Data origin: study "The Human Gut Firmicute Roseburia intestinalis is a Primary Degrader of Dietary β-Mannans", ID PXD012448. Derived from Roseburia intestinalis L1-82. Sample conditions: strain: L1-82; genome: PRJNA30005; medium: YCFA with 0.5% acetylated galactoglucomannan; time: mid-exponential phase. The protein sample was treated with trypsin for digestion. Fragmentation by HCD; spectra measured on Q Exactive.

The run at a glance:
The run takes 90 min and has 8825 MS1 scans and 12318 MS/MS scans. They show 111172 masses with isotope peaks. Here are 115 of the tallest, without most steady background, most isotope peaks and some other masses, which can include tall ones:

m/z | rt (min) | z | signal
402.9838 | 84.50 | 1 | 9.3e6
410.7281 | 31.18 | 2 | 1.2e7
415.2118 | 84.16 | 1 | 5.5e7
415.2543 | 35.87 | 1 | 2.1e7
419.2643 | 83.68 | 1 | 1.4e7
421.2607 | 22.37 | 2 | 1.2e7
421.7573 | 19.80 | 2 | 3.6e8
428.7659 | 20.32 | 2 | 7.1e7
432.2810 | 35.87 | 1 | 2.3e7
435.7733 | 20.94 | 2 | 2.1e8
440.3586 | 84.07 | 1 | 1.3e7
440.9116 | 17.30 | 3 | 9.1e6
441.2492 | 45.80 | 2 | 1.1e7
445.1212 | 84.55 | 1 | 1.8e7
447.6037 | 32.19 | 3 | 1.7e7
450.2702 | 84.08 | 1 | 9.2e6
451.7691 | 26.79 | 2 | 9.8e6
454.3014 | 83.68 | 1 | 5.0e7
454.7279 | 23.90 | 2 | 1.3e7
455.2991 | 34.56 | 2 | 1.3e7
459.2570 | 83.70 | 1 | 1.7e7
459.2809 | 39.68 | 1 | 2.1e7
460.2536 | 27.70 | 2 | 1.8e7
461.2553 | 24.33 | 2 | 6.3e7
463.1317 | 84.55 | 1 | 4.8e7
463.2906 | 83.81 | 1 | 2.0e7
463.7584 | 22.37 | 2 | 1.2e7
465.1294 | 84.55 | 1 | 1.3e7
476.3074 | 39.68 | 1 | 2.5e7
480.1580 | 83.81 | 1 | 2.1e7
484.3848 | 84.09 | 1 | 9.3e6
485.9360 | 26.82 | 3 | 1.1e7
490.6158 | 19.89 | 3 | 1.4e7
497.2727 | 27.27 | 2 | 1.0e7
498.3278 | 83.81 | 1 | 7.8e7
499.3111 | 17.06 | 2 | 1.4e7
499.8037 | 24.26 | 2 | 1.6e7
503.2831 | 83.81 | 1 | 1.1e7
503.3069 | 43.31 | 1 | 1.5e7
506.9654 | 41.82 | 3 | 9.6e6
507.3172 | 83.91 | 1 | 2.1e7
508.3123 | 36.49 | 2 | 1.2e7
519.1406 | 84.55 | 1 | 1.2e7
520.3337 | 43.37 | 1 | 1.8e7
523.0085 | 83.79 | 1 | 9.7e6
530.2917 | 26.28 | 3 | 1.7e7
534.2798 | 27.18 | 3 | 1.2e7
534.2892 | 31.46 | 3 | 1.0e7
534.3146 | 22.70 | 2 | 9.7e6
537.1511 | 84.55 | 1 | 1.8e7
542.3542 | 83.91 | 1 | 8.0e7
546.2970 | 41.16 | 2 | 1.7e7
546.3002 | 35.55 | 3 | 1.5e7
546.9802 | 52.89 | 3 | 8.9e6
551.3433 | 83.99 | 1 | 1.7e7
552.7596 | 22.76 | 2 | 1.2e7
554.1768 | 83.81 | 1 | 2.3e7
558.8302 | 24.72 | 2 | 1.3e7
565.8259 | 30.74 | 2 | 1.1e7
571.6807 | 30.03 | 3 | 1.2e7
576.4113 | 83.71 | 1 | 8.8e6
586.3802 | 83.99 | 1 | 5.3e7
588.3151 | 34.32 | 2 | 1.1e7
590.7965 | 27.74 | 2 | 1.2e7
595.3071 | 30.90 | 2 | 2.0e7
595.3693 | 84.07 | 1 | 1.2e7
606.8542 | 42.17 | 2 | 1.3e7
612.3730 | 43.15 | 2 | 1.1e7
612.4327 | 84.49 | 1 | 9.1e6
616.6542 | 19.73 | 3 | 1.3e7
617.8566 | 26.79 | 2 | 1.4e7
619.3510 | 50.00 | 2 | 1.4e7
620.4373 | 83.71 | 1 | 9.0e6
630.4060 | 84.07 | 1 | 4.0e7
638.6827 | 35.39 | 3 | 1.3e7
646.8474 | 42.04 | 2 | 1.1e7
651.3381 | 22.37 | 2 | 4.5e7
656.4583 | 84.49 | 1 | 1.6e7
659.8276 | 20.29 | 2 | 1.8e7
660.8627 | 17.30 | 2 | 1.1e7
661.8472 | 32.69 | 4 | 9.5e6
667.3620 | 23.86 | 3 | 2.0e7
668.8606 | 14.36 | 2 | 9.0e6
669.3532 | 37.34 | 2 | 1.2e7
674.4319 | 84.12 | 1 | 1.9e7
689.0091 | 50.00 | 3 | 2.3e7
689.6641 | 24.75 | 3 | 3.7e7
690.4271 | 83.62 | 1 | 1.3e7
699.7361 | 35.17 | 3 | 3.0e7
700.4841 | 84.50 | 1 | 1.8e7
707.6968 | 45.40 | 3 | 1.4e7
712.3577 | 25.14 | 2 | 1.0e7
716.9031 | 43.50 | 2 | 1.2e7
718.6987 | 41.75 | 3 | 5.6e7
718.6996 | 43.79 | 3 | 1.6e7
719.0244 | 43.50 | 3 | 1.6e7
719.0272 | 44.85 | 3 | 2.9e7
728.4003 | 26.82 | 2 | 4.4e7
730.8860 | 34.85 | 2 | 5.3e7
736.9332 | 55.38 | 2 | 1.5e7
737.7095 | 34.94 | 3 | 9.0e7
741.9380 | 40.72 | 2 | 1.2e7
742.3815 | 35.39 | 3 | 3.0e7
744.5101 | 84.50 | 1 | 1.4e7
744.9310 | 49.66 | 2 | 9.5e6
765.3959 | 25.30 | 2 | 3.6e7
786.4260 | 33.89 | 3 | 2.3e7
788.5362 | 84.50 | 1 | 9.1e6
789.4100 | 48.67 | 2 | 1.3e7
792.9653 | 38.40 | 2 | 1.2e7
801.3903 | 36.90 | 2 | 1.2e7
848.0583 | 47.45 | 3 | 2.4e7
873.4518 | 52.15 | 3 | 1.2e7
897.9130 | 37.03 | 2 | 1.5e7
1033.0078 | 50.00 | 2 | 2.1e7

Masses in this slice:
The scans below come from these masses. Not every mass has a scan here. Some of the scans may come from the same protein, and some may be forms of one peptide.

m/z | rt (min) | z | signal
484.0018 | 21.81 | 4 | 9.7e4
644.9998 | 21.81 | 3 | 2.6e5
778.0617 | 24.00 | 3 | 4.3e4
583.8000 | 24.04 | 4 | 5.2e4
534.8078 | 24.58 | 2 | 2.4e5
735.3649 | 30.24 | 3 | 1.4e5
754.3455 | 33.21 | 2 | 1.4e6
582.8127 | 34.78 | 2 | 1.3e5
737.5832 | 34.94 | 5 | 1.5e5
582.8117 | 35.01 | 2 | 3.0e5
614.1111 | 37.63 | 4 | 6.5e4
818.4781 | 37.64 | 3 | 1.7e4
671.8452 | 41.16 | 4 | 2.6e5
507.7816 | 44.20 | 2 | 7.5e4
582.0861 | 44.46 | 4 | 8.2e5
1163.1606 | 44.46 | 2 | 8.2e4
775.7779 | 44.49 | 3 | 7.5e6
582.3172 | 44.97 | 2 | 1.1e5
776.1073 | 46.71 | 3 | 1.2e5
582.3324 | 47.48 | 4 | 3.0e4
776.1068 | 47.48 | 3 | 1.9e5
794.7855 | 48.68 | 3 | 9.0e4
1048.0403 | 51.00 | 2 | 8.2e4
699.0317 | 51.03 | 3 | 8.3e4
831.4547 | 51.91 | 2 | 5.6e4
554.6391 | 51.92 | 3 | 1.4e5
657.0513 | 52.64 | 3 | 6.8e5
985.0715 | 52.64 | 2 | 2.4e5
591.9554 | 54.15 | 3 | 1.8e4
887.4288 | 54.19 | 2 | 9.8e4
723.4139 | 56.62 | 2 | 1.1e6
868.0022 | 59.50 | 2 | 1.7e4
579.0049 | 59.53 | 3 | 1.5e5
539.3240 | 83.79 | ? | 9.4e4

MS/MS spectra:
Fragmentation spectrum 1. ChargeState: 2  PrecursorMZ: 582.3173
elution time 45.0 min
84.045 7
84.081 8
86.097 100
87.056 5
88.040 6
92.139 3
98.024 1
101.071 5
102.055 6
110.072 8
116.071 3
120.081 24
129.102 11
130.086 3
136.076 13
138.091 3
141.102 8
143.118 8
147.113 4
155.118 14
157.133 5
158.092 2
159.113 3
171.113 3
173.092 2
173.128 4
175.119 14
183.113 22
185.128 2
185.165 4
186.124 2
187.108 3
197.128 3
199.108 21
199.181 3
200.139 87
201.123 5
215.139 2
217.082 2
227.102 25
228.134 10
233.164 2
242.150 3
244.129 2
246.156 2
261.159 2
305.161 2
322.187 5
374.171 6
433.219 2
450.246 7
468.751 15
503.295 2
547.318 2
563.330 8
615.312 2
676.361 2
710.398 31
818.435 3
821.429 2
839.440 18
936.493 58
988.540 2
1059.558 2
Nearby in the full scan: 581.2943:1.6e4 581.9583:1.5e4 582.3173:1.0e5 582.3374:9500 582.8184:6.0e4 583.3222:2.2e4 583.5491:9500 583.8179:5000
Assigned peaks:
m/z 175.119: y1 +R
m/z 322.187: y2 +F
m/z 450.246: y3 +Q
m/z 563.330: y4 +L
m/z 710.398: y5 +F
m/z 839.440: y6 +E
m/z 936.493: y7 +P
m/z 468.751: y7^2
m/z 228.134: b2 +NL
m/z 158.092: y1-NH3
m/z 305.161: y2-NH3
m/z 433.219: y3-NH3
m/z 821.429: y6-H2O
m/z 87.056: a1
m/z 200.139: a2
m/z 199.108: int PE-CO
m/z 227.102: int PE
m/z 233.164: int FL-CO
m/z 242.150: int LQ
m/z 261.159: int FL
m/z 374.171: int PEF
m/z 615.312: int PEFLQ
m/z 84.045: imm(E-H2O)
m/z 86.097: imm(L/I)
m/z 101.071: imm(Q)
m/z 102.055: imm(E)
m/z 120.081: imm(F)
Sequences that fit:
1) NLPEFLQFR 0.99

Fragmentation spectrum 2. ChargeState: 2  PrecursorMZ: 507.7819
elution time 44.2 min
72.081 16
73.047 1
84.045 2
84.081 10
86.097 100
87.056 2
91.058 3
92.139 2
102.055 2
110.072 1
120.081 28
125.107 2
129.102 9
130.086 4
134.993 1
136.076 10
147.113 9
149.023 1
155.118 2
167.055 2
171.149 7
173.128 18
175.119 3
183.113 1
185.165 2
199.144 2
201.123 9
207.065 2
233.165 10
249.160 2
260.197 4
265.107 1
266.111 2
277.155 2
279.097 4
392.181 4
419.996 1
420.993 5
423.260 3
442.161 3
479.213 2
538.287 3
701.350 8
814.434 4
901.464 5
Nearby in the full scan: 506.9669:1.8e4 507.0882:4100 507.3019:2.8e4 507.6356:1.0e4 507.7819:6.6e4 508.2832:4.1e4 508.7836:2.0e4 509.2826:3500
Assigned peaks:
m/z 147.113: y1 +K
m/z 260.197: y2 +L
m/z 423.260: y3 +Y
m/z 538.287: y4 +D
m/z 701.350: y5 +Y
m/z 814.434: y6 +I
m/z 901.464: y7 +S
m/z 201.123: b2 +LS
m/z 129.102: y1-H2O
m/z 130.086: y1-NH3
m/z 183.113: b2-H2O
m/z 173.128: a2
m/z 249.160: int IY-CO
m/z 277.155: int IY
m/z 279.097: int YD
m/z 392.181: int IYD
m/z 442.161: int YDY
m/z 479.213: int SIYD
m/z 84.081: imm(K-NH3)
m/z 86.097: imm(L/I)
m/z 136.076: imm(Y)
Sequences that fit:
1) LSIYDYLK 0.99

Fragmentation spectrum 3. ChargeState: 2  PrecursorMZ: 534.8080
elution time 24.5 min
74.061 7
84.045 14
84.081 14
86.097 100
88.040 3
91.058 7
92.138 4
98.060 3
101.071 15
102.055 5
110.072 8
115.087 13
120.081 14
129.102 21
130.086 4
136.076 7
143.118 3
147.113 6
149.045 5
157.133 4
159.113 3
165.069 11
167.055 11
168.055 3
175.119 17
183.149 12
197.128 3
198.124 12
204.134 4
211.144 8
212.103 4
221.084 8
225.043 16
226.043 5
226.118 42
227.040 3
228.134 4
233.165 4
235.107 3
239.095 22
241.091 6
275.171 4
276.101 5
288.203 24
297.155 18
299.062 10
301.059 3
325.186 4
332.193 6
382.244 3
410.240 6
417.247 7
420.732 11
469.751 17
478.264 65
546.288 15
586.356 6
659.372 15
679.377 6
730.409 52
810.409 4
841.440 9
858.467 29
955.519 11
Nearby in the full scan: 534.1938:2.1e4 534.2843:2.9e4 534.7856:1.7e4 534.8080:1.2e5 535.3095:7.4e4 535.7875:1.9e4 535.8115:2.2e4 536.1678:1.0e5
Assigned peaks:
m/z 175.119: y1 +R
m/z 288.203: y2 +I
m/z 417.247: y3 +E
m/z 546.288: y4 +E
m/z 659.372: y5 +I
m/z 730.409: y6 +A
m/z 858.467: y7 +Q
m/z 955.519: y8 +P
m/z 478.264: y8^2
m/z 211.144: b2 +IP
m/z 410.240: b4 +QA
m/z 841.440: y7-NH3
m/z 420.732: y7-H2O^2
m/z 469.751: y8-NH3^2
m/z 183.149: a2
m/z 382.244: a4
m/z 198.124: int PQ-CO
m/z 226.118: int PQ
m/z 297.155: int PQA
m/z 84.045: imm(E-H2O)
m/z 86.097: imm(L/I)
m/z 101.071: imm(Q)
m/z 102.055: imm(E)
Sequences that fit:
1) IPQAIEEIR 0.99

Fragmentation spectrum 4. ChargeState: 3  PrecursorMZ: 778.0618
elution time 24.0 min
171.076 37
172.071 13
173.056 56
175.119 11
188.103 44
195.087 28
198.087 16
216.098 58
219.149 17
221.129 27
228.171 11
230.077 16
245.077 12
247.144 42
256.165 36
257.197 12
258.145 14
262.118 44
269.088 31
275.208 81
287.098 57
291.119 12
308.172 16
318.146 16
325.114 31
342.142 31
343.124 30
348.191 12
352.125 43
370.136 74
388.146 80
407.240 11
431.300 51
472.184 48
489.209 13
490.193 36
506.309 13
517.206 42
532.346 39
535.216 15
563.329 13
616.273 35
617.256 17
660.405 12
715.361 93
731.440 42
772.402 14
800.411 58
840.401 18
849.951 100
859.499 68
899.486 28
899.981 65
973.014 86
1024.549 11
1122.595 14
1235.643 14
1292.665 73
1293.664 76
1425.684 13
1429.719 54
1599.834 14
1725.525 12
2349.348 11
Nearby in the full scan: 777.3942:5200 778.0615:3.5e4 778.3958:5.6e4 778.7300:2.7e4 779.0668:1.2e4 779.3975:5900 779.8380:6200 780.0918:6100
Assigned peaks:
m/z 275.208: y2 +KK
m/z 431.300: y4 +GV
m/z 532.346: y5 +T
m/z 660.405: y6 +Q
m/z 731.440: y7 +A
m/z 859.499: y8 +Q
m/z 1235.643: y11 +NFD
m/z 1292.665: y12 +G
m/z 1429.719: y13 +H
m/z 715.361: y13^2
m/z 1599.834: y15 +GI
m/z 800.411: y15^2
m/z 849.951: y16^2 +V
m/z 899.486: y17^2 +V
m/z 973.014: y18^2 +F
m/z 173.056: b2 +GD
m/z 287.098: b3 +N
m/z 388.146: b4 +T
m/z 535.216: b5 +F
m/z 257.197: y2-H2O
m/z 269.088: b3-H2O
m/z 370.136: b4-H2O
m/z 517.206: b5-H2O
m/z 616.273: b6-H2O
m/z 617.256: b6-NH3
m/z 172.071: int GN
m/z 188.103: int NT-CO
m/z 195.087: int HG
m/z 198.087: int NT-H2O
m/z 216.098: int NT
m/z 219.149: int FV-CO
m/z 228.171: int VK
m/z 230.077: int DN
m/z 247.144: int FV
m/z 256.165: int VVG
m/z 258.145: int TGV
m/z 262.118: int NF
m/z 308.172: int GIH
m/z 348.191: int TFV
m/z 407.240: int VGIH
m/z 1293.664: y12 M+1
Sequences that fit:
1) GDNTFVVGIHGNFDQAQTGVKK 0.99

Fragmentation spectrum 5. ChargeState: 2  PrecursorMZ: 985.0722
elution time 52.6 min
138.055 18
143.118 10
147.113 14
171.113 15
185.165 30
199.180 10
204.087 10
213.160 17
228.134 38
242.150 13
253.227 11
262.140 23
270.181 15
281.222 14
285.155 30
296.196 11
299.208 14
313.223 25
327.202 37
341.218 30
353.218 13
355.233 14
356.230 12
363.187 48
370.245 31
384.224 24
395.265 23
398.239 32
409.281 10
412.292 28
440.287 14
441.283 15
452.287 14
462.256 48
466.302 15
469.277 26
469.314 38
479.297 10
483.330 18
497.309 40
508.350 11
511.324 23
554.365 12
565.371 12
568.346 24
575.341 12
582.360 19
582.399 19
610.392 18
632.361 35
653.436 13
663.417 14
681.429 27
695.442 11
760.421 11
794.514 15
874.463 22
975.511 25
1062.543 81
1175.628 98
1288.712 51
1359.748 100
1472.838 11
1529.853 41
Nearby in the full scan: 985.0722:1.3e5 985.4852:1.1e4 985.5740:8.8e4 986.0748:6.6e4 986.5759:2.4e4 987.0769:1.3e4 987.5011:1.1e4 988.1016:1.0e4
Assigned peaks:
m/z 147.113: y1 +K
m/z 262.140: y2 +D
m/z 363.187: y3 +T
m/z 462.256: y4 +V
m/z 575.341: y5 +I
m/z 632.361: y6 +G
m/z 760.421: y7 +Q
m/z 874.463: y8 +N
m/z 975.511: y9 +T
m/z 1062.543: y10 +S
m/z 1175.628: y11 +L
m/z 1288.712: y12 +I
m/z 1359.748: y13 +A
m/z 1472.838: y14 +I
m/z 1529.853: y15 +G
m/z 213.160: b2 +VL
m/z 270.181: b3 +G
m/z 327.202: b4 +G
m/z 440.287: b5 +L
m/z 497.309: b6 +G
m/z 610.392: b7 +I
m/z 681.429: b8 +A
m/z 794.514: b9 +I
m/z 479.297: b6-H2O
m/z 663.417: b8-H2O
m/z 185.165: a2
m/z 299.208: a4
m/z 412.292: a5
m/z 469.314: a6
m/z 582.399: a7
m/z 653.436: a8
m/z 143.118: int LG-CO
m/z 171.113: int LG
m/z 228.134: int LGG
m/z 242.150: int GIA
m/z 285.155: int GGLG
m/z 341.218: int LGGL
m/z 355.233: int LGIA
m/z 398.239: int QGIV
Sequences that fit:
1) VLGGLGIAILSTNQGIVTDK 0.99

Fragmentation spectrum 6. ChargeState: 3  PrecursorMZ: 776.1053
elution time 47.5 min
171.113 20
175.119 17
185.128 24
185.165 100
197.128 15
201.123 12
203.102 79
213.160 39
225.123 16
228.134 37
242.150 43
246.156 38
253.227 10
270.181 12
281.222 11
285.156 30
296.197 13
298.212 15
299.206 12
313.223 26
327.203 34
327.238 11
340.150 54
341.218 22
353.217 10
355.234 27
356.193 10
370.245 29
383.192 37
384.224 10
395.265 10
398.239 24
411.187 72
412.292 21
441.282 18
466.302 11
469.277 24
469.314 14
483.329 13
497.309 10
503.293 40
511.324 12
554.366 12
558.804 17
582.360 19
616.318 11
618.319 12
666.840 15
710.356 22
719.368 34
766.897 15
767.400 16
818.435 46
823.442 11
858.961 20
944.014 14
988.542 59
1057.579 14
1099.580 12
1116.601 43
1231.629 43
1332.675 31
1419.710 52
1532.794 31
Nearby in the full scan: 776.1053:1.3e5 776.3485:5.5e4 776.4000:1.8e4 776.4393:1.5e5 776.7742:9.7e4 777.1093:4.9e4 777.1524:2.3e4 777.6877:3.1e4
Relative to scan 5, this peptide measures about 357.16 Da heavier. Shared peaks include that scan's b2, b3, b4 and b6. Shifted by that mass: that scan's y8 to 1231.629 (y11 here), y9 to 1332.675 (y12 here), y10 to 1419.710 (y13 here), y11 to 1532.794 (y14 here).
Assigned peaks:
m/z 175.119: y1 +R
m/z 246.156: y2 +A
m/z 503.293: y4 +KE
m/z 618.319: y5 +D
m/z 719.368: y6 +T
m/z 818.435: y7 +V
m/z 988.542: y9 +GI
m/z 1116.601: y10 +Q
m/z 558.804: y10^2
m/z 1231.629: y11 +N[Deamidated]
m/z 616.318: y11^2
m/z 1332.675: y12 +T
m/z 666.840: y12^2
m/z 1419.710: y13 +S
m/z 710.356: y13^2
m/z 1532.794: y14 +L
m/z 766.897: y14^2
m/z 823.442: y15^2 +I
m/z 858.961: y16^2 +A
m/z 944.014: y18^2 +GI
m/z 1057.579: y21^2 +GGL
m/z 213.160: b2 +VL
m/z 270.181: b3 +G
m/z 327.203: b4 +G
m/z 497.309: b6 +LG
m/z 1099.580: y10-NH3
m/z 185.165: a2
m/z 299.206: a4
m/z 469.314: a6
m/z 171.113: int LG
m/z 185.128: int IA
m/z 201.123: int LS
m/z 228.134: int LGG
m/z 242.150: int GIA
m/z 285.156: int GGLG
m/z 298.212: int IAI
m/z 341.218: int LGGL
m/z 355.234: int LGIA
m/z 398.239: int QGIV
m/z 767.400: y14^2 M+1
Sequences that fit:
1) VLGGLGIAILSTN[Deamidated]QGIVTDKEAR 0.99

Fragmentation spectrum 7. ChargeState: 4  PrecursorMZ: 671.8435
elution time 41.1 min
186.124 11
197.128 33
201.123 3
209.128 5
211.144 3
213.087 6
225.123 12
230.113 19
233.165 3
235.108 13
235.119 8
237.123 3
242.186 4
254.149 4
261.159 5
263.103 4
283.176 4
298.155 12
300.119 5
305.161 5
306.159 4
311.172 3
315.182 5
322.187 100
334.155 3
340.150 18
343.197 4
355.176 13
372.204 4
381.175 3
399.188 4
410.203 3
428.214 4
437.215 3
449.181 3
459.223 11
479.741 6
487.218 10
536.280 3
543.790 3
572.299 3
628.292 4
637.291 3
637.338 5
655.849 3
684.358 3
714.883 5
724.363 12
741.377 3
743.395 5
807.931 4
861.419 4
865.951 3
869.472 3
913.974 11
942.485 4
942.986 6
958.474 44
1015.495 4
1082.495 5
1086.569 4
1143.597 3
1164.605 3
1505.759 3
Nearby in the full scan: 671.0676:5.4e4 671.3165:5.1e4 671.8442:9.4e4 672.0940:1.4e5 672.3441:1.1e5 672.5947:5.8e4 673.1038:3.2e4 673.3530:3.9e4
Assigned peaks: no assignments
Sequences that fit: no confident match

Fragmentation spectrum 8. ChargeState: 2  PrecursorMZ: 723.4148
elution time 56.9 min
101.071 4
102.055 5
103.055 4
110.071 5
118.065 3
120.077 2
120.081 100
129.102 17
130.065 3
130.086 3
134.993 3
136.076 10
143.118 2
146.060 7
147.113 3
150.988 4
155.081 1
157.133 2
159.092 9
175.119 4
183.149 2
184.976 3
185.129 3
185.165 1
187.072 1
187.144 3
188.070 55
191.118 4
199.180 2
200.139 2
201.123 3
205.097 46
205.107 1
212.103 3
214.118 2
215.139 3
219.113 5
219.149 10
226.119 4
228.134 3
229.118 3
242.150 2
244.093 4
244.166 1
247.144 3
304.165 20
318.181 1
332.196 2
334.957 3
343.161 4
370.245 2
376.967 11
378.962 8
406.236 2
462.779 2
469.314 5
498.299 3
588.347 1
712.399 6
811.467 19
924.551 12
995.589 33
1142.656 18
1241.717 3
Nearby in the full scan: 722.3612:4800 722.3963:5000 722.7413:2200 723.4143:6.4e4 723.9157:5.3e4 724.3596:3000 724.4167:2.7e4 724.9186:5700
Assigned peaks:
m/z 205.097: y1 +W
m/z 304.165: y2 +V
m/z 370.245: b3 +KLQ
m/z 469.314: b4 +V
m/z 712.399: b7 +GGE
m/z 811.467: b8 +V
m/z 406.236: b8^2
m/z 924.551: b9 +L
m/z 462.779: b9^2
m/z 995.589: b10 +A
m/z 498.299: b10^2
m/z 1142.656: b11 +F
m/z 1241.717: b12 +V
m/z 157.133: int LA-CO
m/z 185.129: int LA
m/z 187.072: int GE
m/z 191.118: int AF-CO
m/z 200.139: int QV-CO
m/z 201.123: int EV-CO
m/z 214.118: int VGG
m/z 219.113: int AF
m/z 219.149: int FV-CO
m/z 228.134: int QV
m/z 229.118: int EV
m/z 242.150: int LQ
m/z 244.093: int GGE
m/z 247.144: int FV
m/z 318.181: int AFV
m/z 332.196: int LAF
m/z 343.161: int VGGE
m/z 101.071: imm(Q)
m/z 102.055: imm(E)
m/z 120.081: imm(F)
m/z 159.092: imm(W)
Sequences that fit:
1) KLQVGGEVLAFVW 0.99

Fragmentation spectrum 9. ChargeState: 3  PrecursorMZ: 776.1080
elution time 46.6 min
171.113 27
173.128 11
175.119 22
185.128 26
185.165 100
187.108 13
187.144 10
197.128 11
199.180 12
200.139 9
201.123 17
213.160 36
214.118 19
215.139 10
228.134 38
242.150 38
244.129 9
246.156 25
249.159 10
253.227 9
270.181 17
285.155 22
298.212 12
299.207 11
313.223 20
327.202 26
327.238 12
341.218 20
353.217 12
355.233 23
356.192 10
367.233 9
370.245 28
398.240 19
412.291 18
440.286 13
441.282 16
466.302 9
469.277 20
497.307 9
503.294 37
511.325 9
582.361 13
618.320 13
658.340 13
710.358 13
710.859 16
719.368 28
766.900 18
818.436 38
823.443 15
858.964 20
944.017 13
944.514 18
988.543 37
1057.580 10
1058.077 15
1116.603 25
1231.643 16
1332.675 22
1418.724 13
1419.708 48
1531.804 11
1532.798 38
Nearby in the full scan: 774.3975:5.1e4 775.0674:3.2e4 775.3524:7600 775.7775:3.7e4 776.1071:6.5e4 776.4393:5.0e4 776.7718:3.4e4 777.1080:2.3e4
Same precursor as scan 6. The peaks in common include scan 6's y13, y13^2, y14, y14^2, y15^2, y16^2, y18^2 and y21^2.
Assigned peaks:
m/z 175.119: y1 +R
m/z 246.156: y2 +A
m/z 503.294: y4 +KE
m/z 618.320: y5 +D
m/z 719.368: y6 +T
m/z 818.436: y7 +V
m/z 988.543: y9 +GI
m/z 1116.603: y10 +Q
m/z 1332.675: y12 +TN[Deamidated]
m/z 1419.708: y13 +S
m/z 710.358: y13^2
m/z 1532.798: y14 +L
m/z 766.900: y14^2
m/z 823.443: y15^2 +I
m/z 858.964: y16^2 +A
m/z 944.017: y18^2 +GI
m/z 1057.580: y21^2 +GGL
m/z 213.160: b2 +VL
m/z 270.181: b3 +G
m/z 327.202: b4 +G
m/z 440.286: b5 +L
m/z 497.307: b6 +G
m/z 185.165: a2
m/z 299.207: a4
m/z 412.291: a5
m/z 171.113: int LG
m/z 173.128: int LS-CO
m/z 185.128: int IA
m/z 201.123: int LS
m/z 228.134: int LGG
m/z 242.150: int GIA
m/z 244.129: int DK
m/z 285.155: int GGLG
m/z 298.212: int IAI
m/z 341.218: int LGGL
m/z 355.233: int LGIA
m/z 398.240: int QGIV
m/z 710.859: y13^2 M+1
m/z 944.514: y18^2 M+1
m/z 1058.077: y21^2 M+1
Sequences that fit:
1) VLGGLGIAILSTN[Deamidated]QGIVTDKEAR 0.95

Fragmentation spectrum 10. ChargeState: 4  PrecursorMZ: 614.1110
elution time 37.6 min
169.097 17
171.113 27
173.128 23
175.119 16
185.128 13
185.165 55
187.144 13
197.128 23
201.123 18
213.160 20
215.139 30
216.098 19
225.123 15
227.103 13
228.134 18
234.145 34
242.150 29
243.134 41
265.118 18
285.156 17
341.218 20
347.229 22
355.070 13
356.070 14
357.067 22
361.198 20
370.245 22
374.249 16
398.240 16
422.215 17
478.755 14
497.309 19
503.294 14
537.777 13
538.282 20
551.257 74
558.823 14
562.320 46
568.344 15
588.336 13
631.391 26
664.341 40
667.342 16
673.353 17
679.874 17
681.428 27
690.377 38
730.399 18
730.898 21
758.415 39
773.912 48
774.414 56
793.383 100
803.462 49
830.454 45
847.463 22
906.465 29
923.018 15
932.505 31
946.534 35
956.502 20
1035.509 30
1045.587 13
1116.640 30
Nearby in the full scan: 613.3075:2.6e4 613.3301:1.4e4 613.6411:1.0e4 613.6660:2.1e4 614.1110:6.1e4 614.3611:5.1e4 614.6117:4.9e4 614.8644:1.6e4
Against scan 5, this peptide measures about 484.29 Da heavier. The peaks in common include scan 5's b2, b6 and b8. Shifted by that mass: that scan's y1 to 631.391 (y5 here), y3 to 847.463 (y7 here), y4 to 946.534 (y8 here), y6 to 1116.640 (y10 here).
Assigned peaks:
m/z 374.249: y3 +ARK
m/z 503.294: y4 +E
m/z 631.391: y5 +K
m/z 847.463: y7 +TD
m/z 946.534: y8 +V
m/z 1116.640: y10 +GI
m/z 558.823: y10^2
m/z 679.874: y12^2 +NQ
m/z 730.399: y13^2 +T
m/z 773.912: y14^2 +S
m/z 830.454: y15^2 +L
m/z 213.160: b2 +VL
m/z 497.309: b6
m/z 681.428: b8 +IA
m/z 185.165: a2
m/z 228.134: int LGG
m/z 242.150: int GIA
m/z 285.156: int GGLG
m/z 341.218: int LGGL
m/z 398.240: int QGIV
m/z 730.898: y13^2 M+1
m/z 774.414: y14^2 M+1
Sequences that fit:
1) VLGGLGIAILSTNQGIVTDKEARK 0.99

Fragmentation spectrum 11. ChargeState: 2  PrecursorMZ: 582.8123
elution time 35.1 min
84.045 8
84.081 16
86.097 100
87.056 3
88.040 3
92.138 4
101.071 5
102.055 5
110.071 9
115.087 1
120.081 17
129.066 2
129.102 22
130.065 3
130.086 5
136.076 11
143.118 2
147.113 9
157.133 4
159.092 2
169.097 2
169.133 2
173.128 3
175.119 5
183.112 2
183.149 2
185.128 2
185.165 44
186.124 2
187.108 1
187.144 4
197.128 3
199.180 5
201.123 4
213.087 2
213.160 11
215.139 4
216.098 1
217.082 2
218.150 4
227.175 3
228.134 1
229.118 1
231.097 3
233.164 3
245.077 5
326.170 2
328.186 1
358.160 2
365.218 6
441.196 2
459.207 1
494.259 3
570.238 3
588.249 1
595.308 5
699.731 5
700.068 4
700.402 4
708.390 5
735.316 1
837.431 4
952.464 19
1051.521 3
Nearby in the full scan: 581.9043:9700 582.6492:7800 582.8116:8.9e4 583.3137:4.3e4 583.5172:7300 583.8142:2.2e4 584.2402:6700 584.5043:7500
Assigned peaks:
m/z 147.113: y1 +K
m/z 595.308: y5
m/z 708.390: y6 +I
m/z 837.431: y7 +E
m/z 952.464: y8 +D
m/z 213.160: b2 +VL
m/z 328.186: b3 +D
m/z 129.102: y1-H2O
m/z 130.086: y1-NH3
m/z 185.165: a2
m/z 199.180: int IL-CO
m/z 201.123: int LD-CO
m/z 217.082: int DE-CO
m/z 227.175: int IL
m/z 229.118: int LD
m/z 245.077: int DE
m/z 358.160: int LDE
m/z 84.045: imm(E-H2O)
m/z 84.081: imm(K-NH3)
m/z 86.097: imm(L/I)
m/z 88.040: imm(D)
m/z 102.055: imm(E)
m/z 136.076: imm(Y)
Sequences that fit:
1) VLDEILGDYK 0.75
2) none of these 0.25

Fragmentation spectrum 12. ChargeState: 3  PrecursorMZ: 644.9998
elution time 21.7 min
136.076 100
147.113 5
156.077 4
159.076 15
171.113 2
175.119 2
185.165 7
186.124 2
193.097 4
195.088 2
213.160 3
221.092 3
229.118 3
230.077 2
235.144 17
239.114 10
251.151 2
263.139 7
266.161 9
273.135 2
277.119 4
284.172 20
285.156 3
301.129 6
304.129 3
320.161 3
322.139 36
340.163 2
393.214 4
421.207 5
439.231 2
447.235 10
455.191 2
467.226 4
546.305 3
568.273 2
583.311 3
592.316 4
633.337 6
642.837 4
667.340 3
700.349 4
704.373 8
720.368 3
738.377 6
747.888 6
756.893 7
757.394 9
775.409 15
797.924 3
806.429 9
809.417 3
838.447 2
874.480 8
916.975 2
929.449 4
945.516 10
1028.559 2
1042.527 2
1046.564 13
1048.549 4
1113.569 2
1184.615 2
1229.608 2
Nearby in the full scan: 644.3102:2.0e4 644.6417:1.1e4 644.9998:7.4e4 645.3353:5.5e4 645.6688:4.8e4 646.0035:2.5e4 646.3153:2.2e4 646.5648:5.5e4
Assigned peaks:
m/z 147.113: y1 +K
m/z 284.172: y2 +H
m/z 447.235: y3 +Y
m/z 546.305: y4 +V
m/z 633.337: y5 +S
m/z 704.373: y6 +A
m/z 775.409: y7 +A
m/z 874.480: y8 +V
m/z 945.516: y9 +A
m/z 1046.564: y10 +T
m/z 592.316: y11^2 +H
m/z 642.837: y12^2 +T
m/z 700.349: y13^2 +D
m/z 756.893: y14^2 +I
m/z 806.429: y15^2 +V
m/z 159.076: b2 +TG
m/z 322.139: b3 +Y
m/z 421.207: b4 +V
m/z 1229.608: b12
m/z 266.161: y2-H2O
m/z 757.394: y7-H2O
m/z 1028.559: y10-H2O
m/z 583.311: y11-H2O^2
m/z 747.888: y14-H2O^2
m/z 304.129: b3-H2O
m/z 393.214: a4
m/z 171.113: int AV
m/z 185.165: int VI-CO
m/z 193.097: int GY-CO
m/z 213.160: int VI
m/z 221.092: int GY
m/z 229.118: int ID
m/z 235.144: int YV-CO
m/z 239.114: int TH
m/z 263.139: int YV
m/z 273.135: int YH-CO
m/z 301.129: int YH
m/z 320.161: int GYV
m/z 340.163: int THT
m/z 455.191: int DTHT
m/z 467.226: int IDTH
m/z 136.076: imm(Y)
Sequences that fit:
1) TGYVIDTHTAVAASVYHK 0.99

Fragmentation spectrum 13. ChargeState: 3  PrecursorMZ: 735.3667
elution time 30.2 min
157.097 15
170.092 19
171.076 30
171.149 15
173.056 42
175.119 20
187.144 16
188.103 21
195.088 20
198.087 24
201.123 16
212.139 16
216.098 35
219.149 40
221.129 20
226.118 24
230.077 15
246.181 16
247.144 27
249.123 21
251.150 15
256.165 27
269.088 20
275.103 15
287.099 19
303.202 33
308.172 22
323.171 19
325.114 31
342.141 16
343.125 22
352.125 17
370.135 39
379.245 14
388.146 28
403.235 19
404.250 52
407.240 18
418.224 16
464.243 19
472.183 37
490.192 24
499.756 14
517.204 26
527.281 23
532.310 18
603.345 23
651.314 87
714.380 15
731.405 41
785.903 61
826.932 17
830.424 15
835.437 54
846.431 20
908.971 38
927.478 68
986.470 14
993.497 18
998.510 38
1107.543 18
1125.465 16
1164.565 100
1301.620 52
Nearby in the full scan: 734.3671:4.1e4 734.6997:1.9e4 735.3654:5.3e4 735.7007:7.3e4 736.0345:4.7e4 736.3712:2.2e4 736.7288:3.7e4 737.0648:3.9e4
Relative to scan 4, this peptide measures about 128.09 Da lighter. The peaks in common include that scan's b2, b3 and b4. Shifted by that mass: scan 4's y5 to 404.250 (y4 here), y6 to 532.310 (y5 here), y7 to 603.345 (y6 here), y8 to 731.405 (y7 here), y11 to 1107.543 (y10 here).
Assigned peaks:
m/z 246.181: y2 +VK
m/z 303.202: y3 +G
m/z 404.250: y4 +T
m/z 532.310: y5 +Q
m/z 603.345: y6 +A
m/z 731.405: y7 +Q
m/z 846.431: y8 +D
m/z 993.497: y9 +F
m/z 1107.543: y10 +N
m/z 1164.565: y11 +G
m/z 1301.620: y12 +H
m/z 651.314: y12^2
m/z 785.903: y15^2 +VGI
m/z 835.437: y16^2 +V
m/z 908.971: y17^2 +F
m/z 173.056: b2 +GD
m/z 287.099: b3 +N
m/z 388.146: b4 +T
m/z 714.380: y7-NH3
m/z 826.932: y16-NH3^2
m/z 269.088: b3-H2O
m/z 370.135: b4-H2O
m/z 517.204: b5-H2O
m/z 157.097: int VG
m/z 188.103: int NT-CO
m/z 195.088: int HG
m/z 198.087: int NT-H2O
m/z 216.098: int NT
m/z 219.149: int FV-CO
m/z 221.129: int TF-CO
m/z 230.077: int DN
m/z 247.144: int FV
m/z 249.123: int TF
m/z 251.150: int IH
m/z 256.165: int VVG
m/z 308.172: int GIH
m/z 403.235: int FVVG
m/z 407.240: int VGIH
Sequences that fit:
1) GDNTFVVGIHGNFDQAQTGVK 0.99

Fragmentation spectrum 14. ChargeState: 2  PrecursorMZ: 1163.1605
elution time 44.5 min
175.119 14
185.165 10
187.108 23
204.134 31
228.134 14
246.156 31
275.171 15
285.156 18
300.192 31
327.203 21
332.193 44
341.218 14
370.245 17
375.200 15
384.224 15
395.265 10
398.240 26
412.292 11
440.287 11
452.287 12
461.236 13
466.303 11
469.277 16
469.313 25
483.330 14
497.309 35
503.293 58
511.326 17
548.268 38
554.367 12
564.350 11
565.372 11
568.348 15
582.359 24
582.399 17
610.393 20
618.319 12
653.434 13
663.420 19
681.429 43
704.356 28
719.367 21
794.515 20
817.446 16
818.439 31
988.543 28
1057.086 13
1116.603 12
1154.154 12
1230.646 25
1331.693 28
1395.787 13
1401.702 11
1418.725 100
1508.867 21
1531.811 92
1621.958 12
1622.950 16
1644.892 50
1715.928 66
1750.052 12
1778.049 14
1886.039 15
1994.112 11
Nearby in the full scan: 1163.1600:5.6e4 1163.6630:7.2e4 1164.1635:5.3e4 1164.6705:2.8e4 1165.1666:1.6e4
Compared with scan 6, the neutral mass is about 0.99 Da lighter. Shared peaks include scan 6's y1, y2, y4, y5, y6, y7, y9 and y10. Shifted by that mass, divided by the ion's charge: scan 6's y11 to 1230.646, y12 to 1331.693, y13 to 1418.725, y14 to 1531.811, y21^2 to 1057.086.
Assigned peaks:
m/z 175.119: y1 +R
m/z 246.156: y2 +A
m/z 375.200: y3 +E
m/z 503.293: y4 +K
m/z 618.319: y5 +D
m/z 719.367: y6 +T
m/z 818.439: y7 +V
m/z 988.543: y9 +GI
m/z 1116.603: y10 +Q
m/z 1230.646: y11 +N
m/z 1331.693: y12 +T
m/z 1418.725: y13 +S
m/z 1531.811: y14 +L
m/z 1644.892: y15 +I
m/z 1715.928: y16 +A
m/z 1886.039: y18 +GI
m/z 1057.086: y21^2 +GGL
m/z 327.203: b4
m/z 440.287: b5 +L
m/z 497.309: b6 +G
m/z 610.393: b7 +I
m/z 681.429: b8 +A
m/z 794.515: b9 +I
m/z 1401.702: y13-NH3
m/z 663.420: b8-H2O
m/z 185.165: a2
m/z 412.292: a5
m/z 469.313: a6
m/z 582.399: a7
m/z 653.434: a8
m/z 1154.154: prec-H2O^2
m/z 228.134: int LGG
m/z 285.156: int GGLG
m/z 341.218: int LGGL
m/z 398.240: int QGIV
Sequences that fit:
1) VLGGLGIAILSTNQGIVTDKEAR 0.99

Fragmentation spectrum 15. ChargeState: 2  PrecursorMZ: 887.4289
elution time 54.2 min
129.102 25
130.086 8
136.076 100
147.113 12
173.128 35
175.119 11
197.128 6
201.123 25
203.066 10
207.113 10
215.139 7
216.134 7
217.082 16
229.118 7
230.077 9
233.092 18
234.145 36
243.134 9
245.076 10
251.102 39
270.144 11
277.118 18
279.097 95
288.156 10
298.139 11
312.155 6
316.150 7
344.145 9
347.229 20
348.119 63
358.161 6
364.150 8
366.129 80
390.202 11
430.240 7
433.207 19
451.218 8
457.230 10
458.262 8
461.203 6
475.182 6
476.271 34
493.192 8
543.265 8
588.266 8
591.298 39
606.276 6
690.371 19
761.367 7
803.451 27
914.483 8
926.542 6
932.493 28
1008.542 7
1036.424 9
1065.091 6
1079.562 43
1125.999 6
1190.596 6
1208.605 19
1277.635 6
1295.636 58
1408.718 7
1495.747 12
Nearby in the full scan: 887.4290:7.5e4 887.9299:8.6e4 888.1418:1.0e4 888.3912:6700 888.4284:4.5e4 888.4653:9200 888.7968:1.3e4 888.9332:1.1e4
Assigned peaks:
m/z 147.113: y1 +K
m/z 234.145: y2 +S
m/z 347.229: y3 +L
m/z 476.271: y4 +E
m/z 591.298: y5 +D
m/z 690.371: y6 +V
m/z 803.451: y7 +L
m/z 932.493: y8 +E
m/z 1079.562: y9 +F
m/z 1208.605: y10 +E
m/z 1295.636: y11 +S
m/z 1408.718: y12 +L
m/z 1495.747: y13 +S
m/z 279.097: b2 +YD
m/z 366.129: b3 +S
m/z 129.102: y1-H2O
m/z 130.086: y1-NH3
m/z 216.134: y2-H2O
m/z 458.262: y4-H2O
m/z 914.483: y8-H2O
m/z 1190.596: y10-H2O
m/z 1277.635: y11-H2O
m/z 348.119: b3-H2O
m/z 461.203: b4-H2O
m/z 251.102: a2
m/z 173.128: int SL-CO
m/z 201.123: int SL
m/z 203.066: int DS
m/z 215.139: int EL-CO
m/z 217.082: int SE
m/z 243.134: int EL
m/z 245.076: int DE
m/z 270.144: int SLS-H2O
m/z 277.118: int EF
m/z 288.156: int SLS
m/z 298.139: int DSL-H2O
m/z 316.150: int DSL
m/z 344.145: int VDE
m/z 358.161: int DEL
m/z 364.150: int SEF
m/z 390.202: int FEL
m/z 457.230: int ELVD
m/z 493.192: int SEFE
m/z 136.076: imm(Y)
Sequences that fit:
1) YDSLSEFELVDELSK 0.99

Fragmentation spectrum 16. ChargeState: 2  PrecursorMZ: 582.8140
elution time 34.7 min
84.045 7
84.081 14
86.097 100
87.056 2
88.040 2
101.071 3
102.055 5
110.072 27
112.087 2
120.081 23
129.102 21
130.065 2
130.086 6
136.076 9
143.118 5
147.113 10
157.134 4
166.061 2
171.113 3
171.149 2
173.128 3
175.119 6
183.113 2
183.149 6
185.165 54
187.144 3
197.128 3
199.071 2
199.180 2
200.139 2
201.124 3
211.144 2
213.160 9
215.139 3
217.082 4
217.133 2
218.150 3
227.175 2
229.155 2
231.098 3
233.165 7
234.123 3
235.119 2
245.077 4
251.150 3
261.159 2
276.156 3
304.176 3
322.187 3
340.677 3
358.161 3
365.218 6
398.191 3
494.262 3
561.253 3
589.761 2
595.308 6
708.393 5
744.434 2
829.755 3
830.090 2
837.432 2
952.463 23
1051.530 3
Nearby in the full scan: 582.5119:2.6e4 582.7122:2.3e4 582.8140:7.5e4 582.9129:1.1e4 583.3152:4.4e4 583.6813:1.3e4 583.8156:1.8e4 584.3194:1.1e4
Assigned peaks:
m/z 147.113: y1 +K
m/z 595.308: y5
m/z 708.393: y6 +I
m/z 837.432: y7 +E
m/z 952.463: y8 +D
m/z 213.160: b2 +VL
m/z 129.102: y1-H2O
m/z 130.086: y1-NH3
m/z 185.165: a2
m/z 143.118: int LG-CO
m/z 171.113: int LG
m/z 199.180: int IL-CO
m/z 217.082: int DE-CO
m/z 227.175: int IL
m/z 245.077: int DE
m/z 358.161: int LDE
m/z 84.045: imm(E-H2O)
m/z 84.081: imm(K-NH3)
m/z 86.097: imm(L/I)
m/z 88.040: imm(D)
m/z 102.055: imm(E)
m/z 136.076: imm(Y)
Sequences that fit:
1) VLDEILGDYK 0.75
2) none of these 0.25

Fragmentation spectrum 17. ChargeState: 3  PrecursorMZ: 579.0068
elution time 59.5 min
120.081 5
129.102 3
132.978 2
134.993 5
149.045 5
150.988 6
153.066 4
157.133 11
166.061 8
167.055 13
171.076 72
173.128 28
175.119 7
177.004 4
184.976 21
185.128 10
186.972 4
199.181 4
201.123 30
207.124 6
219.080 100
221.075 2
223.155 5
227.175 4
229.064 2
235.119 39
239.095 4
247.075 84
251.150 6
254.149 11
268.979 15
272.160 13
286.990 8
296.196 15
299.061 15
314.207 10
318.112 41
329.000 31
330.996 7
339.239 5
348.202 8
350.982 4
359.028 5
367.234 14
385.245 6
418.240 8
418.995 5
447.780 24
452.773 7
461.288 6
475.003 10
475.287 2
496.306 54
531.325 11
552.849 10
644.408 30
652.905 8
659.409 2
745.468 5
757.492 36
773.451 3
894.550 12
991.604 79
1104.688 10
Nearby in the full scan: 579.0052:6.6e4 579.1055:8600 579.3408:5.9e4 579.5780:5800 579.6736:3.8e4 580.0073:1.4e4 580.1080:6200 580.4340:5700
Assigned peaks:
m/z 175.119: y1 +R
m/z 418.240: y4 +TAA
m/z 531.325: y5 +I
m/z 644.408: y6 +L
m/z 757.492: y7 +L
m/z 894.550: y8 +H
m/z 447.780: y8^2
m/z 991.604: y9 +P
m/z 496.306: y9^2
m/z 1104.688: y10 +L
m/z 552.849: y10^2
m/z 652.905: y12^2 +SI
m/z 247.075: b2 +DM
m/z 318.112: b3 +A
m/z 229.064: b2-H2O
m/z 219.080: a2
m/z 157.133: int AL-CO
m/z 173.128: int LS-CO
m/z 185.128: int AL
m/z 199.181: int IL-CO
m/z 201.123: int LS
m/z 207.124: int PH-CO
m/z 223.155: int HL-CO
m/z 227.175: int IL
m/z 235.119: int PH
m/z 251.150: int HL
m/z 254.149: int ALS-H2O
m/z 272.160: int ALS
m/z 296.196: int LSI-H2O
m/z 314.207: int LSI
m/z 348.202: int LPH
m/z 385.245: int ALSI
m/z 461.288: int ILPH
Sequences that fit:
1) DMALSILPHLLITAAR 0.99

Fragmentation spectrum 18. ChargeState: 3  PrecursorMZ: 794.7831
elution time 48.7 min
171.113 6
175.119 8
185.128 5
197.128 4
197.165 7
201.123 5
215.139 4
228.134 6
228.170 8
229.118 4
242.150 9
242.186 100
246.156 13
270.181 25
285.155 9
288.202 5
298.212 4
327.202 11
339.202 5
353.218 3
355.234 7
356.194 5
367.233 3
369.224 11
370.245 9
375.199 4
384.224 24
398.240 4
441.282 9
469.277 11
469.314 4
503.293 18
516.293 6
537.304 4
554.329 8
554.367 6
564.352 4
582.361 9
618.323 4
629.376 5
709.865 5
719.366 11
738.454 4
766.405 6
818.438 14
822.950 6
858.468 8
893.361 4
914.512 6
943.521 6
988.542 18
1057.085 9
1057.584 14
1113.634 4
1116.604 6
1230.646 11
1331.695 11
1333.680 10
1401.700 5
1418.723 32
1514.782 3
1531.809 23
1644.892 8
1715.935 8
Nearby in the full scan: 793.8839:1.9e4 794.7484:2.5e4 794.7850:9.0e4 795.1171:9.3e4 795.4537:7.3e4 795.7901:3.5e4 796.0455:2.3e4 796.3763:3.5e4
Relative to scan 14, the neutral mass is about 57.02 Da heavier. Recurring here: scan 14's y10, y11, y12, y13, y14, y15, y16 and y21^2. Moved by the same mass: scan 14's b4 to 384.224, b6 to 554.329, b8 to 738.454.
Assigned peaks:
m/z 175.119: y1 +R
m/z 246.156: y2 +A
m/z 375.199: y3 +E
m/z 503.293: y4 +K
m/z 618.323: y5 +D
m/z 719.366: y6 +T
m/z 818.438: y7 +V
m/z 988.542: y9 +GI
m/z 1116.604: y10 +Q
m/z 1230.646: y11 +N
m/z 1331.695: y12 +T
m/z 1418.723: y13 +S
m/z 709.865: y13^2
m/z 1531.809: y14 +L
m/z 766.405: y14^2
m/z 1644.892: y15 +I
m/z 822.950: y15^2
m/z 1715.935: y16 +A
m/z 858.468: y16^2
m/z 943.521: y18^2 +GI
m/z 1057.085: y21^2 +GGL
m/z 1113.634: y22^2 +L
m/z 270.181: b2 +[Carbamidomethyl]-VL
m/z 327.202: b3 +G
m/z 384.224: b4 +G
m/z 554.329: b6 +LG
m/z 738.454: b8 +IA
m/z 1401.700: y13-NH3
m/z 1514.782: y14-NH3
m/z 242.186: a2
m/z 171.113: int LG
m/z 185.128: int IA
m/z 201.123: int LS
m/z 228.134: int LGG
m/z 242.150: int GIA
m/z 285.155: int GGLG
m/z 298.212: int IAI
m/z 355.234: int LGIA
m/z 398.240: int QGIV
m/z 1057.584: y21^2 M+1
Sequences that fit:
1) [Carbamidomethyl]-VLGGLGIAILSTNQGIVTDKEAR 0.80
2) none of these 0.20

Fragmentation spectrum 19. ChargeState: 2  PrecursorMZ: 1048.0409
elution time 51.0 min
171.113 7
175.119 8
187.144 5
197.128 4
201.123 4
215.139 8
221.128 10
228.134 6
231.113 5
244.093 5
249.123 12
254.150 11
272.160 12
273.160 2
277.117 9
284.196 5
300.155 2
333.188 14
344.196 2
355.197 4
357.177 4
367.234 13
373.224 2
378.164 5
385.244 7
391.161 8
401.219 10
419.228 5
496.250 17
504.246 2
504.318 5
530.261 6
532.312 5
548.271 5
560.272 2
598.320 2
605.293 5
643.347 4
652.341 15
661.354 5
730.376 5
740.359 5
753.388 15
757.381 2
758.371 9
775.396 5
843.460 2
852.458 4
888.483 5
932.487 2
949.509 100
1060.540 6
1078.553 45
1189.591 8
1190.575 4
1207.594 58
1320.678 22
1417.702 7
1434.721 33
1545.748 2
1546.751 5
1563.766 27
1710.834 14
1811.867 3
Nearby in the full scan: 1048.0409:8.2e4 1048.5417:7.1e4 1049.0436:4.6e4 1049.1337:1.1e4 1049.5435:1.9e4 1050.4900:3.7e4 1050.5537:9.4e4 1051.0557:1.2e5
Assigned peaks:
m/z 175.119: y1 +R
m/z 333.188: y3 +GT
m/z 496.250: y4 +Y
m/z 652.341: y6 +GV
m/z 753.388: y7 +T
m/z 852.458: y8 +V
m/z 949.509: y9 +P
m/z 1078.553: y10 +E
m/z 1207.594: y11 +E
m/z 1320.678: y12 +L
m/z 1434.721: y13 +N
m/z 1563.766: y14 +E
m/z 1710.834: y15 +F
m/z 1811.867: y16 +T
m/z 171.113: b2 +LG
m/z 284.196: b3 +L
m/z 385.244: b4 +T
m/z 532.312: b5 +F
m/z 661.354: b6 +E
m/z 775.396: b7 +N
m/z 888.483: b8 +L
m/z 932.487: y9-NH3
m/z 1060.540: y10-H2O
m/z 1189.591: y11-H2O
m/z 1190.575: y11-NH3
m/z 1417.702: y13-NH3
m/z 1545.748: y14-H2O
m/z 367.234: b4-H2O
m/z 643.347: b6-H2O
m/z 757.381: b7-H2O
m/z 758.371: b7-NH3
m/z 504.318: a5
m/z 187.144: int LT-CO
m/z 197.128: int PV
m/z 201.123: int VT
m/z 215.139: int LT
m/z 221.128: int TF-CO
m/z 228.134: int NL
m/z 231.113: int TF-H2O
m/z 244.093: int EN
m/z 249.123: int TF
m/z 254.150: int GLT-H2O
m/z 272.160: int GLT
m/z 277.117: int FE
m/z 355.197: int PVTG
m/z 357.177: int ENL
m/z 378.164: int TFE
m/z 391.161: int FEN
m/z 419.228: int GLTF
m/z 504.246: int FENL
Sequences that fit:
1) LGLTFENLEEPVTGVYGTR 0.99

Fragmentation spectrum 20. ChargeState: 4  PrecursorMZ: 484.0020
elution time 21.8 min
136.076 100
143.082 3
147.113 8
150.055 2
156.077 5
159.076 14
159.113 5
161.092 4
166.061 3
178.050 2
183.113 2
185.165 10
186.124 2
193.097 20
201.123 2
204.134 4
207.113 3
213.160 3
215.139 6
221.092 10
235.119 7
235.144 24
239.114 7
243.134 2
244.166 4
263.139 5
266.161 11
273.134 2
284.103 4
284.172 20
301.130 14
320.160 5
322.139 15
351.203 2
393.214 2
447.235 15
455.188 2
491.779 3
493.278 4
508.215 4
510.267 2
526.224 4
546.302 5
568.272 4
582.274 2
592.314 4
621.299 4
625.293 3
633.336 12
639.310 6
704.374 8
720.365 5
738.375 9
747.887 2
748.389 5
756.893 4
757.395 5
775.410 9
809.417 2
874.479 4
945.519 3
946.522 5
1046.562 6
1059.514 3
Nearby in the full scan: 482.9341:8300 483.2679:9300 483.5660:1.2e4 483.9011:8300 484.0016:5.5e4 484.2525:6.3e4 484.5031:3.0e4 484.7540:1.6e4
The same neutral mass as scan 12, in a different charge state and at about the same time. Shared peaks include scan 12's y5, y6, y7, y8, y9, y10, y11^2 and y14^2.
Assigned peaks:
m/z 147.113: y1 +K
m/z 284.172: y2 +H
m/z 447.235: y3 +Y
m/z 546.302: y4 +V
m/z 633.336: y5 +S
m/z 704.374: y6 +A
m/z 775.410: y7 +A
m/z 874.479: y8 +V
m/z 945.519: y9 +A
m/z 1046.562: y10 +T
m/z 592.314: y11^2 +H
m/z 756.893: y14^2 +IDT
m/z 159.076: b2 +TG
m/z 322.139: b3 +Y
m/z 1059.514: b10
m/z 266.161: y2-H2O
m/z 757.395: y7-H2O
m/z 747.887: y14-H2O^2
m/z 143.082: int AA
m/z 185.165: int VI-CO
m/z 193.097: int GY-CO
m/z 213.160: int VI
m/z 221.092: int GY
m/z 235.144: int YV-CO
m/z 239.114: int TH
m/z 263.139: int YV
m/z 273.134: int YH-CO
m/z 301.130: int YH
m/z 320.160: int GYV
m/z 455.188: int DTHT
m/z 136.076: imm(Y)
Sequences that fit:
1) TGYVIDTHTAVAASVYHK 0.99

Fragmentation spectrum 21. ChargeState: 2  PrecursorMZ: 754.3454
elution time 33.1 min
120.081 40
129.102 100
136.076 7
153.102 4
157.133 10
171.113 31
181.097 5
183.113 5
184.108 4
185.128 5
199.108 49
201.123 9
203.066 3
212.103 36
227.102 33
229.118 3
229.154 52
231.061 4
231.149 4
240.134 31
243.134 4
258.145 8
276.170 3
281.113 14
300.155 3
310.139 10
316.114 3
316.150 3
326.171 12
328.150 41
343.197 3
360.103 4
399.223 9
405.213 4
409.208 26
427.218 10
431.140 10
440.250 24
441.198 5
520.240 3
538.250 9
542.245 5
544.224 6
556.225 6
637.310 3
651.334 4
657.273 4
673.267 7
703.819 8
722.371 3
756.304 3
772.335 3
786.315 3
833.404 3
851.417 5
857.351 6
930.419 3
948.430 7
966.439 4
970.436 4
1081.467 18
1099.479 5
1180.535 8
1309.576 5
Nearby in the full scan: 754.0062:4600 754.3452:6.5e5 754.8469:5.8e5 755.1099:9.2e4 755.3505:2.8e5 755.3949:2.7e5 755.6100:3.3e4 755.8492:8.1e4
Assigned peaks: no assignments
Sequences that fit: no confident match

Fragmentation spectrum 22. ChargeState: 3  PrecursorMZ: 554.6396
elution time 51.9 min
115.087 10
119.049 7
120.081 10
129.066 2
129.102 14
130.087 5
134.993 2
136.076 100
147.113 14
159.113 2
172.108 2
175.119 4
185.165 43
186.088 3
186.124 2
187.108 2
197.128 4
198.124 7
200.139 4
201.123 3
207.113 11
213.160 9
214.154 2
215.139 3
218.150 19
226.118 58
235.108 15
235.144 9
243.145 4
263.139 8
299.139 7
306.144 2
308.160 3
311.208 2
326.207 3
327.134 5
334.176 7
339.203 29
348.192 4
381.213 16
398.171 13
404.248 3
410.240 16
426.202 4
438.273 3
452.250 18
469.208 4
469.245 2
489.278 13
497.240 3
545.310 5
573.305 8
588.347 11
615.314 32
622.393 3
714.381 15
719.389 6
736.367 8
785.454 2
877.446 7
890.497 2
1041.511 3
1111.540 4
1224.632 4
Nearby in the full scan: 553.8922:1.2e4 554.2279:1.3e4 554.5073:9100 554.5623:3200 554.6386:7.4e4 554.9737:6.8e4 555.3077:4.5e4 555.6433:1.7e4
Assigned peaks:
m/z 147.113: y1 +K
m/z 218.150: y2 +A
m/z 381.213: y3 +Y
m/z 452.250: y4 +A
m/z 615.314: y5 +Y
m/z 308.160: y5^2
m/z 714.381: y6 +V
m/z 877.446: y7 +Y
m/z 1111.540: y9 +AY
m/z 1224.632: y10 +I
m/z 213.160: b2 +LV
m/z 438.273: b4 +PQ
m/z 622.393: b6 +IA
m/z 785.454: b7 +Y
m/z 129.102: y1-H2O
m/z 130.087: y1-NH3
m/z 200.139: y2-H2O
m/z 201.123: y2-NH3
m/z 185.165: a2
m/z 197.128: int VP
m/z 198.124: int PQ-CO
m/z 207.113: int AY-CO
m/z 226.118: int PQ
m/z 235.108: int AY
m/z 235.144: int YV-CO
m/z 263.139: int YV
m/z 299.139: int YY-CO
m/z 306.144: int AYA
m/z 327.134: int YY
m/z 334.176: int VYA
m/z 339.203: int PQI
m/z 348.192: int IAY
m/z 398.171: int AYY
m/z 410.240: int PQIA
m/z 426.202: int YYV
m/z 469.208: int YAYA
m/z 497.240: int AYYV
m/z 573.305: int PQIAY
m/z 736.367: int PQIAYY
m/z 136.076: imm(Y)
Sequences that fit:
1) LVPQIAYYVYAYAK 0.99

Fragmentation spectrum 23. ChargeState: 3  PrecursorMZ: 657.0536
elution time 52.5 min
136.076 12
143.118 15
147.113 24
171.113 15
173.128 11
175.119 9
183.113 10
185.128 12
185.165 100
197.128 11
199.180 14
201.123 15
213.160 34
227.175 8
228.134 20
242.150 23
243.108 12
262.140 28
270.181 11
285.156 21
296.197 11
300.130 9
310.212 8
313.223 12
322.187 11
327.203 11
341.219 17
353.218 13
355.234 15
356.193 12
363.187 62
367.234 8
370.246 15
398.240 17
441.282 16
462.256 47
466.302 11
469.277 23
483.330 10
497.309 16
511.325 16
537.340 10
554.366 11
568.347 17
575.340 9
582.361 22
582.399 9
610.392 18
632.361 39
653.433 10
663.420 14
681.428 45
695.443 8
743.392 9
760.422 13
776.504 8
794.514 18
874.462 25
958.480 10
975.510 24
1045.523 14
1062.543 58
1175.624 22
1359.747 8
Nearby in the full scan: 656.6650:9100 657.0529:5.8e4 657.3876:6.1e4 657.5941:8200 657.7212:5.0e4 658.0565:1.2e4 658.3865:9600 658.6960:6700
Same neutral mass as scan 5, in a different charge state and at about the same time. Shared peaks include that scan's y5, y6, y7, y8, y9, y10, y11 and y13.
Assigned peaks:
m/z 147.113: y1 +K
m/z 262.140: y2 +D
m/z 363.187: y3 +T
m/z 462.256: y4 +V
m/z 575.340: y5 +I
m/z 632.361: y6 +G
m/z 760.422: y7 +Q
m/z 874.462: y8 +N
m/z 975.510: y9 +T
m/z 1062.543: y10 +S
m/z 1175.624: y11 +L
m/z 1359.747: y13 +AI
m/z 213.160: b2 +VL
m/z 270.181: b3 +G
m/z 327.203: b4 +G
m/z 497.309: b6 +LG
m/z 610.392: b7 +I
m/z 681.428: b8 +A
m/z 794.514: b9 +I
m/z 743.392: y7-NH3
m/z 958.480: y9-NH3
m/z 1045.523: y10-NH3
m/z 663.420: b8-H2O
m/z 776.504: b9-H2O
m/z 185.165: a2
m/z 582.399: a7
m/z 653.433: a8
m/z 143.118: int LG-CO
m/z 171.113: int LG
m/z 173.128: int LS-CO
m/z 183.113: int LS-H2O
m/z 185.128: int IA
m/z 199.180: int IL-CO
m/z 201.123: int LS
m/z 227.175: int IL
m/z 228.134: int LGG
m/z 242.150: int GIA
m/z 243.108: int NQ
m/z 285.156: int GGLG
m/z 300.130: int NQG
m/z 341.219: int LGGL
m/z 355.234: int LGIA
m/z 398.240: int QGIV
Sequences that fit:
1) VLGGLGIAILSTNQGIVTDK 0.99

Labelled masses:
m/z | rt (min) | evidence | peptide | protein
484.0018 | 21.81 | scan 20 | TGYVIDTHTAVAASVYHK | thrC
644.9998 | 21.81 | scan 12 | TGYVIDTHTAVAASVYHK | thrC
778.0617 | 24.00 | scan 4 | GDNTFVVGIHGNFDQAQTGVKK | thrC
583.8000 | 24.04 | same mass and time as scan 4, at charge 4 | GDNTFVVGIHGNFDQAQTGVKK | thrC
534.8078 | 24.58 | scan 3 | IPQAIEEIR | thrC
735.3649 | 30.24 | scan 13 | GDNTFVVGIHGNFDQAQTGVK | thrC
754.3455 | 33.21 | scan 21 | unknown | -
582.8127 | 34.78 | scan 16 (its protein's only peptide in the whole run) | VLDEILGDYK (uncertain) | beta-galactosidase (A0AAQ2UAK0), if the peptide is right (rests on one peptide)
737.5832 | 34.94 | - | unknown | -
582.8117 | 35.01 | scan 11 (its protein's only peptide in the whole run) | VLDEILGDYK (uncertain) | beta-galactosidase (A0AAQ2UAK0), if the peptide is right (rests on one peptide)
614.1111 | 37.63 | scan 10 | VLGGLGIAILSTNQGIVTDKEARK | rpsH
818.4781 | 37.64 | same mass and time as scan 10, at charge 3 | VLGGLGIAILSTNQGIVTDKEARK | rpsH
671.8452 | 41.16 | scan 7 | unknown | -
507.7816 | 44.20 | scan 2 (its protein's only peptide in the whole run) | LSIYDYLK | Uncharacterized protein (C7GG07) (rests on one peptide)
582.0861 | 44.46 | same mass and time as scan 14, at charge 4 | VLGGLGIAILSTNQGIVTDKEAR | rpsH
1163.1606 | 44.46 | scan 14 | VLGGLGIAILSTNQGIVTDKEAR | rpsH
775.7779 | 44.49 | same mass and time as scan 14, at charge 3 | VLGGLGIAILSTNQGIVTDKEAR | rpsH
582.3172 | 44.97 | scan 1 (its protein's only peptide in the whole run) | NLPEFLQFR | Phosphoesterase (C7G8N6) (rests on one peptide)
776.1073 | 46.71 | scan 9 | VLGGLGIAILSTN[Deamidated]QGIVTDKEAR | rpsH
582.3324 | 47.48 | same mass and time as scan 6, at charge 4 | VLGGLGIAILSTN[Deamidated]QGIVTDKEAR | rpsH
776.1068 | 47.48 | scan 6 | VLGGLGIAILSTN[Deamidated]QGIVTDKEAR | rpsH
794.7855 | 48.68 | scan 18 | [Carbamidomethyl]-VLGGLGIAILSTNQGIVTDKEAR (uncertain) | rpsH, if the peptide is right
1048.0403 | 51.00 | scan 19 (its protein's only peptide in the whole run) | LGLTFENLEEPVTGVYGTR | Uncharacterized protein (C7GGY9) (rests on one peptide)
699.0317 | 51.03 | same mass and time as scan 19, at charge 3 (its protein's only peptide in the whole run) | LGLTFENLEEPVTGVYGTR | Uncharacterized protein (C7GGY9) (rests on one peptide)
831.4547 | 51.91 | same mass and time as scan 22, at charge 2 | LVPQIAYYVYAYAK | thrC
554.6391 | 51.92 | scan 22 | LVPQIAYYVYAYAK | thrC
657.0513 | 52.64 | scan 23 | VLGGLGIAILSTNQGIVTDK | rpsH
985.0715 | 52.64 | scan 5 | VLGGLGIAILSTNQGIVTDK | rpsH
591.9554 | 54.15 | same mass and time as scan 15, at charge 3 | YDSLSEFELVDELSK | thrC
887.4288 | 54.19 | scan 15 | YDSLSEFELVDELSK | thrC
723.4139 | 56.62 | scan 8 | KLQVGGEVLAFVW | rpsH
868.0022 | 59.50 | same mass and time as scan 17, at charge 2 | DMALSILPHLLITAAR | thrC
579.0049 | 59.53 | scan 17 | DMALSILPHLLITAAR | thrC
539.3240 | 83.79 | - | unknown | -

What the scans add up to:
- Scans 3, 4, 12, 13, 15, 17, 20 and 22: 7 peptides of Threonine synthase (thrC, C7GDG6). These scans cover residues 113-128, 184-205, 234-247, 391-408, 443-457 and 463-471 of its 496 residues.
- Scans 5, 6, 8, 9, 10, 14 and 23: 4 peptides of Small ribosomal subunit protein uS8 (rpsH, C7GCZ1). These scans cover residues 98-133 of its 133 residues. Scan 18 may belong here too.